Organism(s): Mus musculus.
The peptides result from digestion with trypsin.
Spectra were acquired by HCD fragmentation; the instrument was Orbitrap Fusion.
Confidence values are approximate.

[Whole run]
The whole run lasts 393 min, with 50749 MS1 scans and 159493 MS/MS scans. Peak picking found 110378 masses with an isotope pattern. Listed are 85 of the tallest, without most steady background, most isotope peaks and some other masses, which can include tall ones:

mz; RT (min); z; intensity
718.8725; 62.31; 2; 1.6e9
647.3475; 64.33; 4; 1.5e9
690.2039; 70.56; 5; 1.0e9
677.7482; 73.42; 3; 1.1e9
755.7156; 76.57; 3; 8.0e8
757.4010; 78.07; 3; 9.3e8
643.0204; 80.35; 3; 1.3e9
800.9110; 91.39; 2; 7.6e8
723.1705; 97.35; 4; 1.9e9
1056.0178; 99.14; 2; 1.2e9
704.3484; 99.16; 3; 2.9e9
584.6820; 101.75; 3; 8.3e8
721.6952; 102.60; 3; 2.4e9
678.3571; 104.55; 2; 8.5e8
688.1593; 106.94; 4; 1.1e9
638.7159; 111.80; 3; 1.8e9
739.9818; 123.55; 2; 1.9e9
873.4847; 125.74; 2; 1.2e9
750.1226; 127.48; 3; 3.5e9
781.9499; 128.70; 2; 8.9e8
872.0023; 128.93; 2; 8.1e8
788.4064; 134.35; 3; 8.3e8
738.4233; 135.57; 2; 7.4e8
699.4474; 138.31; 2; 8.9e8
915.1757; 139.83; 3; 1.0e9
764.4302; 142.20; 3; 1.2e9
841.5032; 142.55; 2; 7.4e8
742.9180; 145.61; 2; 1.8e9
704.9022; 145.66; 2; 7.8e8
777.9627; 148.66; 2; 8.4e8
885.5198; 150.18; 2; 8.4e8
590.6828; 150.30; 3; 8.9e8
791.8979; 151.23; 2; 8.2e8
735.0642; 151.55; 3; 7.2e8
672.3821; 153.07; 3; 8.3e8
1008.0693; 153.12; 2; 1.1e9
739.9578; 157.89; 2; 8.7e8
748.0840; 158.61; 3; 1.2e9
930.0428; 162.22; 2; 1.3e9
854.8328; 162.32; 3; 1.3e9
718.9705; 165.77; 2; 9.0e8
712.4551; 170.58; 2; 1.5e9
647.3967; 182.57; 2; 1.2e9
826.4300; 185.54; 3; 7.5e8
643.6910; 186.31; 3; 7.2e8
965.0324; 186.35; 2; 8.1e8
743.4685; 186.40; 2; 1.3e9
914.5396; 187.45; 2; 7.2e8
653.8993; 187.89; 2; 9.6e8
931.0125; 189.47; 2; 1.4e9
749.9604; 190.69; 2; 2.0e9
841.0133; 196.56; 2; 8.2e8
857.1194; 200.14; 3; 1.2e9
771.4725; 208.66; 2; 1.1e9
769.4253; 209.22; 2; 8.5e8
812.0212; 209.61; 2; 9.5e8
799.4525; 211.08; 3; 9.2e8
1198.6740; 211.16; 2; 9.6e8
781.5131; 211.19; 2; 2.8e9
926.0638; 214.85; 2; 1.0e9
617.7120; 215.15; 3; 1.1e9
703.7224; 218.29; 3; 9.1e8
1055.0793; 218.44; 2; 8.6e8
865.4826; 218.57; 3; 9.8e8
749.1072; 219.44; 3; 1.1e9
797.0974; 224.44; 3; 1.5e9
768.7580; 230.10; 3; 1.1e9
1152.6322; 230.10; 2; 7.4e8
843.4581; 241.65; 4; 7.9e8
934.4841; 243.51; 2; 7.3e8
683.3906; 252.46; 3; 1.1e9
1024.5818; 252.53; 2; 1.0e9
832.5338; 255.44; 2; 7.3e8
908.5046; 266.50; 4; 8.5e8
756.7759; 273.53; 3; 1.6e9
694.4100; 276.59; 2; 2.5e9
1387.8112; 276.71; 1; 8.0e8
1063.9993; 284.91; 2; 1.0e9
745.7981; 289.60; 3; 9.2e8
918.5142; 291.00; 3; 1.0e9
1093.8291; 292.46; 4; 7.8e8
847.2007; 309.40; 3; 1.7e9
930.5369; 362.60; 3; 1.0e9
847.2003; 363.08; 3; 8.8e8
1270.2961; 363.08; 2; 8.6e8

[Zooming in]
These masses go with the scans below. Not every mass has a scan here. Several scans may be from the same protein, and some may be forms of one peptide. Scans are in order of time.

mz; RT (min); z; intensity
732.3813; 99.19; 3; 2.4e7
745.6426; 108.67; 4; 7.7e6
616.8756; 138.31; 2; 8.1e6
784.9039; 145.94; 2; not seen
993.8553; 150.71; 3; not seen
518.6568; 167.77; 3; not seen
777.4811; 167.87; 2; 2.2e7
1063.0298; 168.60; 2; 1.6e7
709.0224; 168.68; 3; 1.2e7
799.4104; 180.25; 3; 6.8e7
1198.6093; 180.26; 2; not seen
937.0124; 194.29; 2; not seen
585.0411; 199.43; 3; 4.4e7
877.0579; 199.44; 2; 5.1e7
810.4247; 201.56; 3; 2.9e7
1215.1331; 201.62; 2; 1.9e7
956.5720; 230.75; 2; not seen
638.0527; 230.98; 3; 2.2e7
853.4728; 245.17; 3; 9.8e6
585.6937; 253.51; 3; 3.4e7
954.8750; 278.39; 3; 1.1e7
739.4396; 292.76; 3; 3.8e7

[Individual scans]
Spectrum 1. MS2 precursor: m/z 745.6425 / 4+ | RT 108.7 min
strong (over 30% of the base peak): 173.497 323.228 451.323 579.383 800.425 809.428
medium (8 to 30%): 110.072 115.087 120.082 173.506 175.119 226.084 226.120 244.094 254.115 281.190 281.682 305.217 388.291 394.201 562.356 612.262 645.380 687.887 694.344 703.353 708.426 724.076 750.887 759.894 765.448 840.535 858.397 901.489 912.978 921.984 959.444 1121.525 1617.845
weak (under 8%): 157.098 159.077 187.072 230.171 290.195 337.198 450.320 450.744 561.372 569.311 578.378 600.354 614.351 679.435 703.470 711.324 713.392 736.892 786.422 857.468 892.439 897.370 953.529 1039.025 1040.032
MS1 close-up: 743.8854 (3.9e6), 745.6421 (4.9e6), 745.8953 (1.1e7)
Candidates: {"[TMTpro]-ENFC[Carbamidomethyl]NIHVSLVPQPSSTGEQK[TMTpro]": 0.90}
Peak labels: 451.323 (y1), 800.425 (b11-H2O 2+), 809.428 (b11 2+), 579.383 (y2), 765.448 (y4), 921.984 (b13 2+), 226.120 (int. PQ), 759.894 (b10 2+), 562.356 (y2-NH3), 912.978 (b13-H2O 2+), 305.217 (intact tag), 120.082 (immonium F), 708.426 (y3), 281.682 (y2-NH3 2+), 110.072 (immonium H), 750.887 (b10-H2O 2+), 703.353 (b9 2+), 694.344 (b9-H2O 2+), 1617.845 (b11), 561.372 (y2-H2O), 159.077 (int. TG), 187.072 (int. GE), 290.195 (y2 2+), 953.529 (y6), 569.311 (y8 2+)

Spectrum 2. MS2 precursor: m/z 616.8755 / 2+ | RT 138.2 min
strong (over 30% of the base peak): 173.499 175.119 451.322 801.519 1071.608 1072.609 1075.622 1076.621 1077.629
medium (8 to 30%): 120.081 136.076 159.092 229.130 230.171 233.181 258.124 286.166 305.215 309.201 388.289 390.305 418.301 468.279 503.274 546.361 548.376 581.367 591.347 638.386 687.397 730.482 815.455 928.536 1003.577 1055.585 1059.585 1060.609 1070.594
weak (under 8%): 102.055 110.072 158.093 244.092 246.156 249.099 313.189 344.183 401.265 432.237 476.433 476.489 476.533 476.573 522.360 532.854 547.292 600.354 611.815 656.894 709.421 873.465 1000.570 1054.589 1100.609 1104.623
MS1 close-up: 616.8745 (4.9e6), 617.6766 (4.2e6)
Candidates: {"[TMTpro]-IQAIAWAR": 0.99}
Peak labels: 175.119 (y1), 801.519 (b5), 815.455 (y7), 159.092 (immonium W), 418.301 (b1), 305.215 (intact tag), 730.482 (b4), 546.361 (b2), 390.305 (a1), 229.130 (y2-NH3), 503.274 (y4), 687.397 (y6), 158.093 (y1-NH3), 246.156 (y2), 313.189 (int. QAI), 432.237 (y3)

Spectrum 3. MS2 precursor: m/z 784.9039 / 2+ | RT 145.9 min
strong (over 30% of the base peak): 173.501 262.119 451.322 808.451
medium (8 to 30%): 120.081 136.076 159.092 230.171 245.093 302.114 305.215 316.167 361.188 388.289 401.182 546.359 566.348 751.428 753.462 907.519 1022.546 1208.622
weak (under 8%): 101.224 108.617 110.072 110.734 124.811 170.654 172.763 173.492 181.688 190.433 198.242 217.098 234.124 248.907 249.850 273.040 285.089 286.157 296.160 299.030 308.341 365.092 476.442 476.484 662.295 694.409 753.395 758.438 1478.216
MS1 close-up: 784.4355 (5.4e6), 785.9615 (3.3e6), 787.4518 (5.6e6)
Candidates: {"FNVWDVGGQDK[TMTpro]": 0.99}
Peak labels: 262.119 (b2), 808.451 (y5), 451.322 (y1), 120.081 (immonium F), 566.348 (y2), 305.215 (intact tag), 302.114 (int. WD), 907.519 (y6), 361.188 (b3), 751.428 (y4), 159.092 (immonium W), 1022.546 (y7), 401.182 (int. VWD), 245.093 (b2-NH3), 1208.622 (y8), 662.295 (b5), 694.409 (y3), 286.157 (int. VW), 234.124 (a2)

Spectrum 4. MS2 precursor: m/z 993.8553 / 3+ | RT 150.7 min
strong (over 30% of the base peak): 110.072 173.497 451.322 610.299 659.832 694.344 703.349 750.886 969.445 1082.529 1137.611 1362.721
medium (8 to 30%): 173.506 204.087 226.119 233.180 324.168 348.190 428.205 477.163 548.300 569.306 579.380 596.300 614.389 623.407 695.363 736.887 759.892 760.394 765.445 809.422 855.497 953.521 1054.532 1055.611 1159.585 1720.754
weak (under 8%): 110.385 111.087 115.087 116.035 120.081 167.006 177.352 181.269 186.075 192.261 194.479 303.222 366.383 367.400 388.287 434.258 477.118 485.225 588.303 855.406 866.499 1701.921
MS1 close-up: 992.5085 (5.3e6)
The same neutral mass as scan 1, at another charge, but 42 min later. The peaks in common include scan 1's b9 2+, b10 2+, b11 2+, y1, y2, y4, y6 and y8 2+.
Candidates: {"[TMTpro]-ENFC[Carbamidomethyl]NIHVSLVPQPSSTGEQK[TMTpro]": 0.99}
Peak labels: 610.299 (b7 2+), 1082.529 (b6), 694.344 (b9-H2O 2+), 703.349 (b9 2+), 1137.611 (y8), 1362.721 (y10), 969.445 (b5), 659.832 (b8 2+), 110.072 (immonium H), 451.322 (y1), 750.886 (b10-H2O 2+), 760.394 (b10 2+ iso1), 759.892 (b10 2+), 579.380 (y2), 765.445 (y4), 809.422 (b11 2+), 1054.532 (a6), 953.521 (y6), 569.306 (y8 2+), 548.300 (b2), 226.119 (int. PQ), 324.168 (int. HVS), 434.258 (b1), 866.499 (y5), 855.406 (b4), 120.081 (immonium F)

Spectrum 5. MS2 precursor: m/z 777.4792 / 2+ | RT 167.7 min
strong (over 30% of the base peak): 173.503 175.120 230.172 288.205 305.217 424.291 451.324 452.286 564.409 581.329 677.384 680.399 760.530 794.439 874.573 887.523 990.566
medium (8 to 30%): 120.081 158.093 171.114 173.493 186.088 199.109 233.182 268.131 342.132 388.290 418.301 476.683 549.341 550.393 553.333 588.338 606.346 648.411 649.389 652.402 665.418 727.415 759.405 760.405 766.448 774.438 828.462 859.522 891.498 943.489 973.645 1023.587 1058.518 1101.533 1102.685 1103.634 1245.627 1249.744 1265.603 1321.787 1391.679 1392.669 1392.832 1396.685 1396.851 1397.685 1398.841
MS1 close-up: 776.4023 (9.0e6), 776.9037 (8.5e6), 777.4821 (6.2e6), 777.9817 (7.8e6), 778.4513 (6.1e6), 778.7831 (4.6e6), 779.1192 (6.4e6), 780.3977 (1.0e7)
Candidates: {"[TMTpro]-FEVNPVLK[TMTpro]": 0.99}
Peak labels: 451.324 (y1), 760.530 (y4), 794.439 (b4), 581.329 (b2), 452.286 (b1), 305.217 (intact tag), 680.399 (b3), 564.409 (y2), 424.291 (a1), 874.573 (y5), 990.566 (b6), 652.402 (a3), 120.081 (immonium F), 766.448 (a4), 891.498 (b5), 973.645 (y6), 553.333 (a2), 1102.685 (y7)

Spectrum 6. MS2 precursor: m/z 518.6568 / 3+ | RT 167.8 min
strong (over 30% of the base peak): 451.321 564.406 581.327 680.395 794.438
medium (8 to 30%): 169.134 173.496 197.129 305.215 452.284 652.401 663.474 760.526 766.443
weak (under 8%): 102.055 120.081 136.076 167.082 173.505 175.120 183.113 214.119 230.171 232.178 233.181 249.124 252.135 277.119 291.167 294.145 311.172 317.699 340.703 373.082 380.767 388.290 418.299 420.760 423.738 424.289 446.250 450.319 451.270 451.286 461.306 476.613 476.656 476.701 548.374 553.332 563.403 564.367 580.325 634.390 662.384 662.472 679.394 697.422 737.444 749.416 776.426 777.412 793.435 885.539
The same neutral mass as scan 5, in a different charge state and at about the same time. The peaks in common include that scan's b1, b2, b3, b4, y1, y2 and y4.
Candidates: {"[TMTpro]-FEVNPVLK[TMTpro]": 0.99}
Peak labels: 794.438 (b4), 564.406 (y2), 581.327 (b2), 451.321 (y1), 680.395 (b3), 169.134 (int. PV-CO), 452.284 (b1), 663.474 (y3), 305.215 (intact tag), 197.129 (int. PV), 760.526 (y4), 652.401 (a3), 766.443 (a4), 553.332 (a2), 777.412 (b4-NH3), 214.119 (int. VN), 424.289 (a1), 662.384 (b3-H2O), 380.767 (y4 2+), 776.426 (b4-H2O), 102.055 (immonium E), 311.172 (int. VNP), 120.081 (immonium F)

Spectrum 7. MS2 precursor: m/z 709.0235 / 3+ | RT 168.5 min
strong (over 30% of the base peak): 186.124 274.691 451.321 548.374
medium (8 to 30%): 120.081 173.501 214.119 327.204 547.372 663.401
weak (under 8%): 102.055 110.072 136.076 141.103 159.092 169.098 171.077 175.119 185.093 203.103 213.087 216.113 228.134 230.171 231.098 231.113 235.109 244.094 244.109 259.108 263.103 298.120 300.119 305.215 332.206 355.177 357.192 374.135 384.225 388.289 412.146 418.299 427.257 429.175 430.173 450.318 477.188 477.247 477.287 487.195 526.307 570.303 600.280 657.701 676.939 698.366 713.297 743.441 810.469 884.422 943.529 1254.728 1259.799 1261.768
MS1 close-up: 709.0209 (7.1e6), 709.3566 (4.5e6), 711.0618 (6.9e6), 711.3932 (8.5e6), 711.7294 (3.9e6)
Candidates: {"NVLGWQDANSTEFDPK[TMTpro]": 0.99}
Peak labels: 548.374 (y2), 274.691 (y2 2+), 451.321 (y1), 186.124 (a2), 214.119 (b2), 120.081 (immonium F), 663.401 (y3), 327.204 (b3), 159.092 (immonium W), 810.469 (y4), 305.215 (intact tag), 570.303 (b5), 384.225 (b4), 244.109 (int. GW), 185.093 (int. DP-CO), 102.055 (immonium E), 216.113 (int. GW-CO), 235.109 (int. FD-CO), 231.098 (int. TE), 213.087 (int. DP), 263.103 (int. FD), 244.094 (int. QD), 698.366 (b6), 203.103 (int. TE-CO), 357.192 (int. LGW), 430.173 (int. WQD), 429.175 (int. QDAN), 332.206 (y3 2+), 487.195 (int. GWQD), 884.422 (b8)

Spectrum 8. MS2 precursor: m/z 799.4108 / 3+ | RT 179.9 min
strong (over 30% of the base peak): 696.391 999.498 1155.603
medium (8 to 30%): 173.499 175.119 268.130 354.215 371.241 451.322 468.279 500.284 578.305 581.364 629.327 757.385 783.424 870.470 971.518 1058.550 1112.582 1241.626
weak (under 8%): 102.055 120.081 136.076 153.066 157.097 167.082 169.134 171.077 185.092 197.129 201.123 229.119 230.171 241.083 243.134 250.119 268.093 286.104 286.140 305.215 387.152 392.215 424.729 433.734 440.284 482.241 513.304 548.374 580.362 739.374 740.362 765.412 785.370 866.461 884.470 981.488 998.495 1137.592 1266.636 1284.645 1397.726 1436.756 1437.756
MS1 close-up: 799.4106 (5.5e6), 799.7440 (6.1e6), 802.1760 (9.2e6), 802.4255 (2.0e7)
Candidates: {"[TMTpro]-YIDSTDLEPSTLQEEPVR": 0.99}
Peak labels: 1155.603 (y10), 999.498 (b6), 696.391 (b3), 468.279 (b1), 757.385 (y6), 371.241 (y3), 581.364 (b2), 1241.626 (b8), 1058.550 (y9), 870.470 (y7), 500.284 (y4), 629.327 (y5), 783.424 (b4), 578.305 (y10 2+), 971.518 (y8), 175.119 (y1), 1112.582 (b7), 268.130 (int. PST-H2O), 354.215 (y3-NH3), 1284.645 (y11), 440.284 (a1), 981.488 (b6-H2O), 1137.592 (y10-H2O), 305.215 (intact tag), 201.123 (int. ID-CO), 157.097 (int. PS-CO), 286.140 (int. PST), 185.092 (int. PS), 884.470 (b5), 765.412 (b4-H2O), 740.362 (y6-NH3), 1266.636 (y11-H2O), 102.055 (immonium E), 169.134 (int. PV-CO), 167.082 (int. PS-H2O), 243.134 (int. LE), 866.461 (b5-H2O), 229.119 (int. ID), 197.129 (int. PV), 387.152 (int. QEE), 739.374 (y6-H2O), 1397.726 (y12), 136.076 (immonium Y)

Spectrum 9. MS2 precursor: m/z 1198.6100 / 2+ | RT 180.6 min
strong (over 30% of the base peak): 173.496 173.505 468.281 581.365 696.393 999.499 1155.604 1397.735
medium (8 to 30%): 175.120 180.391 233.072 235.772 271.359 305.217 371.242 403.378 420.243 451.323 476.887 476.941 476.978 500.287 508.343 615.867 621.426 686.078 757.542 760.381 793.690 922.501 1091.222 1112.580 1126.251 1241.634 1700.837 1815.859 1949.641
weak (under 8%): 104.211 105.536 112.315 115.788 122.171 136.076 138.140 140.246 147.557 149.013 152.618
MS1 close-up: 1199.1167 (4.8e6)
The same neutral mass as scan 8, in a different charge state. Shared peaks include scan 8's b6, b7, b8, y1, y3, y4, y10 and y12.
Candidates: {"[TMTpro]-YIDSTDLEPSTLQEEPVR": 0.99}
Peak labels: 1155.604 (y10), 468.281 (b1), 1397.735 (y12), 696.393 (b3), 999.499 (b6), 581.365 (b2), 371.242 (y3), 1241.634 (b8), 1112.580 (b7), 1700.837 (y15), 500.287 (y4), 175.120 (y1), 1815.859 (y16), 305.217 (intact tag), 136.076 (immonium Y)

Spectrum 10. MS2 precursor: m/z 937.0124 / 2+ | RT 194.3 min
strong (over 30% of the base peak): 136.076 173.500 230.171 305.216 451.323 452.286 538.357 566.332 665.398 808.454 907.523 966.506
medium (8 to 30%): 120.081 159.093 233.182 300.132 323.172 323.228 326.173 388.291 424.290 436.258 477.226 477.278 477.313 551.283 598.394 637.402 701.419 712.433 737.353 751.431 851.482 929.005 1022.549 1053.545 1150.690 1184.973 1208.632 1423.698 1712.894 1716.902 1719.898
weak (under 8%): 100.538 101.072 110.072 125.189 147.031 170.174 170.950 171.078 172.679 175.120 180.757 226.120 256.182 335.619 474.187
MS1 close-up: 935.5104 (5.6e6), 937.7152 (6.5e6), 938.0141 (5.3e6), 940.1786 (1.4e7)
Relative to scan 3, this peptide measures about 304.22 Da heavier. Recurring here: scan 3's y1, y4, y5, y6, y7 and y8. Moved by the same mass: that scan's b2 to 566.332, b3 to 665.398, b5 to 966.506.
Candidates: {"[TMTpro]-FNVWDVGGQDK[TMTpro]": 0.99}
Peak labels: 451.323 (y1), 966.506 (b5), 566.332 (b2), 808.454 (y5), 305.216 (intact tag), 665.398 (b3), 907.523 (y6), 452.286 (b1), 120.081 (immonium F), 637.402 (a3), 751.431 (y4), 1208.632 (y8), 1022.549 (y7), 851.482 (b4), 424.290 (a1), 159.093 (immonium W), 101.072 (immonium Q)

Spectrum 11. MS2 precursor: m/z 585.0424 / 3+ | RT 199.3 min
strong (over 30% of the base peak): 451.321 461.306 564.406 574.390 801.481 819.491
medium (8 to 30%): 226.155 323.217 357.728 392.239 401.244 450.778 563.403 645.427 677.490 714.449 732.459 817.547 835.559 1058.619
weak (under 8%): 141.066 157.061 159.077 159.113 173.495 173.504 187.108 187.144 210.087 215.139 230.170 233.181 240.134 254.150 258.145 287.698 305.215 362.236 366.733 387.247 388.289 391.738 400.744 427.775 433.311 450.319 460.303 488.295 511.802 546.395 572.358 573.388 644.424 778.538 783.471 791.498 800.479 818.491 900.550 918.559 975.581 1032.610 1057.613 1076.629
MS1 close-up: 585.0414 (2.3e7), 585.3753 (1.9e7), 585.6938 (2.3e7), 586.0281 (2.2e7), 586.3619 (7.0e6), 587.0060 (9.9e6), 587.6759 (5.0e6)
Candidates: {"[TMTpro]-GVIASSVGTILK[TMTpro]": 0.99}
Peak labels: 564.406 (y2), 451.321 (y1), 574.390 (b3), 801.481 (b6-H2O), 461.306 (b2), 819.491 (b6), 645.427 (b4), 1058.619 (b9-H2O), 732.459 (b5), 714.449 (b5-H2O), 835.559 (y5), 677.490 (y3), 817.547 (y5-H2O), 900.550 (b7-H2O), 918.559 (b7), 975.581 (b8), 187.144 (int. TI-CO), 778.538 (y4), 305.215 (intact tag), 240.134 (int. VGT-H2O), 1076.629 (b9), 433.311 (a2), 362.236 (b1), 159.077 (int. AS), 791.498 (a6), 187.108 (int. SV), 546.395 (a3), 159.113 (int. SV-CO), 258.145 (int. VGT), 141.066 (int. AS-H2O), 215.139 (int. TI)

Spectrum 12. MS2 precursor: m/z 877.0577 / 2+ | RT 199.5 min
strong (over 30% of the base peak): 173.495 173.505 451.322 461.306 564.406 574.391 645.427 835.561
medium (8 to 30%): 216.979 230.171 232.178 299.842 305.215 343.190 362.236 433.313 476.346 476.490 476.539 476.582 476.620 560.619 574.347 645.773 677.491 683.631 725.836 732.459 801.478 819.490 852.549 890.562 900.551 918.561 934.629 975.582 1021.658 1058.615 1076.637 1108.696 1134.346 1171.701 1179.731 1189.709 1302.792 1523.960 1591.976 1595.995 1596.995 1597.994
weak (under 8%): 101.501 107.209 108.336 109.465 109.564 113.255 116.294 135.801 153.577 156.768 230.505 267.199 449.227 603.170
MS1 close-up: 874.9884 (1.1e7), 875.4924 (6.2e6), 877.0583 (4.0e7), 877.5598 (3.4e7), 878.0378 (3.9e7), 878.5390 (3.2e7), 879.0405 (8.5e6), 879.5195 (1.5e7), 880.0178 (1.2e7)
Same neutral mass as scan 11, at another charge and at about the same time. Shared peaks include that scan's b6, b7, b8, b9, y1, y2, y3 and y5.
Candidates: {"[TMTpro]-GVIASSVGTILK[TMTpro]": 0.99}
Peak labels: 451.322 (y1), 574.391 (b3), 645.427 (b4), 564.406 (y2), 461.306 (b2), 835.561 (y5), 1076.637 (b9), 1302.792 (b11), 819.490 (b6), 900.551 (b7-H2O), 1179.731 (y9), 934.629 (y6), 801.478 (b6-H2O), 918.561 (b7), 1108.696 (y8), 433.313 (a2), 362.236 (b1), 732.459 (b5), 1189.709 (b10), 1058.615 (b9-H2O), 1171.701 (b10-H2O), 1021.658 (y7), 305.215 (intact tag), 975.582 (b8), 890.562 (a7), 677.491 (y3)

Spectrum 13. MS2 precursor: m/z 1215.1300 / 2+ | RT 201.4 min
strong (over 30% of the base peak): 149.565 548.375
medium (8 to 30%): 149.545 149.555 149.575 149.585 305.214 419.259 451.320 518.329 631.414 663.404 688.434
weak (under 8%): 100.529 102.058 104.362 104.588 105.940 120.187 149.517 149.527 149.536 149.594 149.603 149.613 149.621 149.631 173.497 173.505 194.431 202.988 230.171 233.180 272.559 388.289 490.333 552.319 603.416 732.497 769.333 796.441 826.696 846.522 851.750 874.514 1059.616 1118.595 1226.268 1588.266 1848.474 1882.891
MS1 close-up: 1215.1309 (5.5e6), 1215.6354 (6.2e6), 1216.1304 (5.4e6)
Compared with scan 7, the neutral mass is about 304.20 Da heavier. The peaks in common include that scan's y1, y2 and y3. Moved by the same mass: scan 7's b2 to 518.329, b3 to 631.414, b4 to 688.434, b5 to 874.514.
Candidates: {"[TMTpro]-NVLGWQDANSTEFDPK[TMTpro]": 0.99}
Peak labels: 548.375 (y2), 419.259 (b1), 518.329 (b2), 631.414 (b3), 451.320 (y1), 688.434 (b4), 305.214 (intact tag), 663.404 (y3), 490.333 (a2), 603.416 (a3), 874.514 (b5), 846.522 (a5)

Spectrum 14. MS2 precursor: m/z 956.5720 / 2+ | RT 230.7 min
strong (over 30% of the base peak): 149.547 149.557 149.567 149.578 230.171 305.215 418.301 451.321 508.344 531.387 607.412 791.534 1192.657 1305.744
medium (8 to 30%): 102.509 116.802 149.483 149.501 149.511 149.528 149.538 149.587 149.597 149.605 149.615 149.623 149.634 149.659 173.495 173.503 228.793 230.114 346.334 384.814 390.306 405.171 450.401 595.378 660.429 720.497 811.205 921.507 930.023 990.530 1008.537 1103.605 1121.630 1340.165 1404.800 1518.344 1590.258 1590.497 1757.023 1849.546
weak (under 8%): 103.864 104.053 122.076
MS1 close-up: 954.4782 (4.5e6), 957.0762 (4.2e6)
Candidates: {"[TMTpro]-LLETC[Carbamidomethyl]SIALVGK[TMTpro]": 0.99}
Peak labels: 508.344 (y2), 1192.657 (b8), 418.301 (b1), 451.321 (y1), 1305.744 (b9), 607.412 (y3), 791.534 (y5), 305.215 (intact tag), 531.387 (b2), 660.429 (b3), 1008.537 (b6), 921.507 (b5), 720.497 (y4), 390.306 (a1), 1103.605 (b7-H2O), 990.530 (b6-H2O), 1121.630 (b7)

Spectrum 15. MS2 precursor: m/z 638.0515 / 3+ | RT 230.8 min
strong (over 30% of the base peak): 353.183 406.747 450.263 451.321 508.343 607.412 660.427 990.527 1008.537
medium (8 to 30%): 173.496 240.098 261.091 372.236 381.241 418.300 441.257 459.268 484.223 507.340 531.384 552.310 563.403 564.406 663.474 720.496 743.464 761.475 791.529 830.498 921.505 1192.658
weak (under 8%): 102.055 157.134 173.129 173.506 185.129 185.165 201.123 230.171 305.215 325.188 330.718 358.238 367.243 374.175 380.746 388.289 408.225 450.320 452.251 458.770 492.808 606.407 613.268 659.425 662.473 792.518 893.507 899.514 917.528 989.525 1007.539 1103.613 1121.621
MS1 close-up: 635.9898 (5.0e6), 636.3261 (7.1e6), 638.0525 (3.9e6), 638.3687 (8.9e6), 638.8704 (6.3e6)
Same neutral mass as scan 14, at another charge and at about the same time. Recurring here: scan 14's b6, b7, b8, y1, y2, y3, y4 and y5.
Candidates: {"[TMTpro]-LLETC[Carbamidomethyl]SIALVGK[TMTpro]": 0.99}
Peak labels: 508.343 (y2), 990.527 (b6-H2O), 660.427 (b3), 451.321 (y1), 1008.537 (b6), 607.412 (y3), 761.475 (b4), 531.384 (b2), 418.300 (b1), 720.496 (y4), 921.505 (b5), 1192.658 (b8), 791.529 (y5), 743.464 (b4-H2O), 1121.621 (b7), 157.134 (int. IA-CO), 305.215 (intact tag), 185.129 (int. IA), 1103.613 (b7-H2O), 173.129 (int. SI-CO), 102.055 (immonium E), 893.507 (a5), 201.123 (int. SI)

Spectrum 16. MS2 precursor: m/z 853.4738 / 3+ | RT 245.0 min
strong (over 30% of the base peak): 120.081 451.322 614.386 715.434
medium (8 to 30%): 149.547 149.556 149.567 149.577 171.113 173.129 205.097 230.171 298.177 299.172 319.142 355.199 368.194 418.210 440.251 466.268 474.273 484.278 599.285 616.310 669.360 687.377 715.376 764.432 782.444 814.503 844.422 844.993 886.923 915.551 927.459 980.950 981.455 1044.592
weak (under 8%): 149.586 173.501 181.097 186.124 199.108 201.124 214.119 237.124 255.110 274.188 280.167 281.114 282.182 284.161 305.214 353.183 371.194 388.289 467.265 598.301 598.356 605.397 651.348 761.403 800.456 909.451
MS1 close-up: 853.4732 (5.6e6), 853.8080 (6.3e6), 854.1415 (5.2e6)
Candidates: {"LGQSVTTIPTVGFNVETVTYK[TMTpro]": 0.99}
Peak labels: 715.434 (y3), 451.322 (y1), 614.386 (y2), 120.081 (immonium F), 915.551 (y5), 616.310 (int. PTVGFN), 814.503 (y4), 782.444 (b8-H2O), 1044.592 (y6), 299.172 (b3), 687.377 (b7), 669.360 (b7-H2O), 298.177 (int. PTV), 173.129 (int. VT-CO), 319.142 (int. GFN), 418.210 (int. VGFN), 355.199 (int. PTVG), 368.194 (b4-H2O), 205.097 (int. GF), 171.113 (b2), 467.265 (b5-H2O), 800.456 (b8), 201.124 (int. VT), 280.167 (int. PTV-H2O), 181.097 (int. PT-H2O), 214.119 (int. NV), 186.124 (int. NV-CO), 199.108 (int. PT), 305.214 (intact tag)

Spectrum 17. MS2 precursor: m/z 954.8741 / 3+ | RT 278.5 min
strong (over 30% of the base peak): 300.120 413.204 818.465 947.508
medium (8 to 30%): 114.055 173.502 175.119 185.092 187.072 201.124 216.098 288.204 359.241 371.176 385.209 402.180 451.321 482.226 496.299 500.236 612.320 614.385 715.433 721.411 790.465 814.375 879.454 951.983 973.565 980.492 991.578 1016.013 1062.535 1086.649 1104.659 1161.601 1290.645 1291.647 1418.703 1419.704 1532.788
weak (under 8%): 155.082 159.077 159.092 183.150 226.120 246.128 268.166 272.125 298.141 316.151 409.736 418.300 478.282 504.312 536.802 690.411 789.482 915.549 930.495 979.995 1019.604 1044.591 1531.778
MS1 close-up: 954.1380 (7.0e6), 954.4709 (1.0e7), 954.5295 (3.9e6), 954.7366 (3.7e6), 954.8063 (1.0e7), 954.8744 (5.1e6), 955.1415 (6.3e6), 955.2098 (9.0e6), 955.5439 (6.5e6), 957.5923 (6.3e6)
Against scan 16, this peptide measures about 304.20 Da heavier. Recurring here: scan 16's y1, y2, y3, y5 and y6. Moved by the same mass: that scan's b7 to 991.578, b8 to 1104.659.
Candidates: {"[TMTpro]-LGQSVTTIPTVGFNVETVTYK[TMTpro]": 0.90}
Peak labels: 451.321 (y1), 715.433 (y3), 973.565 (b7-H2O), 1104.659 (b8), 1086.649 (b8-H2O), 991.578 (b7), 614.385 (y2), 1044.591 (y6), 789.482 (b5), 418.300 (b1), 690.411 (b4), 915.549 (y5)

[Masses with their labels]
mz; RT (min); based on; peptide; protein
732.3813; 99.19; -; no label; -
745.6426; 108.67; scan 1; [TMTpro]-ENFC[Carbamidomethyl]NIHVSLVPQPSSTGEQK[TMTpro]; Ctps1
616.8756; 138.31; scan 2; [TMTpro]-IQAIAWAR; Ctps1
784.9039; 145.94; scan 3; FNVWDVGGQDK[TMTpro]; Arf6
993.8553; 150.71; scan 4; [TMTpro]-ENFC[Carbamidomethyl]NIHVSLVPQPSSTGEQK[TMTpro]; Ctps1
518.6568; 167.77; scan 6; [TMTpro]-FEVNPVLK[TMTpro]; Ctps1
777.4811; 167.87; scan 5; [TMTpro]-FEVNPVLK[TMTpro]; Ctps1
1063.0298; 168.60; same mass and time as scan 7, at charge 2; NVLGWQDANSTEFDPK[TMTpro]; Ctps1
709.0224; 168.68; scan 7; NVLGWQDANSTEFDPK[TMTpro]; Ctps1
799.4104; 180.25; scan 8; [TMTpro]-YIDSTDLEPSTLQEEPVR; Ctps1
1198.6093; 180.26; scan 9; [TMTpro]-YIDSTDLEPSTLQEEPVR; Ctps1
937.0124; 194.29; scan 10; [TMTpro]-FNVWDVGGQDK[TMTpro]; Arf6
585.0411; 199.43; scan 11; [TMTpro]-GVIASSVGTILK[TMTpro]; Ctps1
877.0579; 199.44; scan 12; [TMTpro]-GVIASSVGTILK[TMTpro]; Ctps1
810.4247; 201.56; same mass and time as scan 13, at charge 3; [TMTpro]-NVLGWQDANSTEFDPK[TMTpro]; Ctps1
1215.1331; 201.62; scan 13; [TMTpro]-NVLGWQDANSTEFDPK[TMTpro]; Ctps1
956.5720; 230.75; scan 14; [TMTpro]-LLETC[Carbamidomethyl]SIALVGK[TMTpro]; Ctps1
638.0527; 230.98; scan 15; [TMTpro]-LLETC[Carbamidomethyl]SIALVGK[TMTpro]; Ctps1
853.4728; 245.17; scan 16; LGQSVTTIPTVGFNVETVTYK[TMTpro]; Arf6
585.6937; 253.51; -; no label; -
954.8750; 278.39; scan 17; [TMTpro]-LGQSVTTIPTVGFNVETVTYK[TMTpro]; Arf6
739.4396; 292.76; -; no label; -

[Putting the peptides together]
- Scans 1, 2, 4, 5, 6, 7, 8, 9, 11, 12, 13, 14 and 15: 7 peptides of CTP synthase 1 (Ctps1, P70698). These scans cover residues 17-28, 173-193, 295-306, 336-353, 382-389, 412-427 and 482-489 of its 591 residues.
- Scans 3, 10, 16 and 17: 2 peptides of ADP-ribosylation factor 6 (Arf6, P62331). These scans cover residues 35-55 and 59-69 of its 175 residues.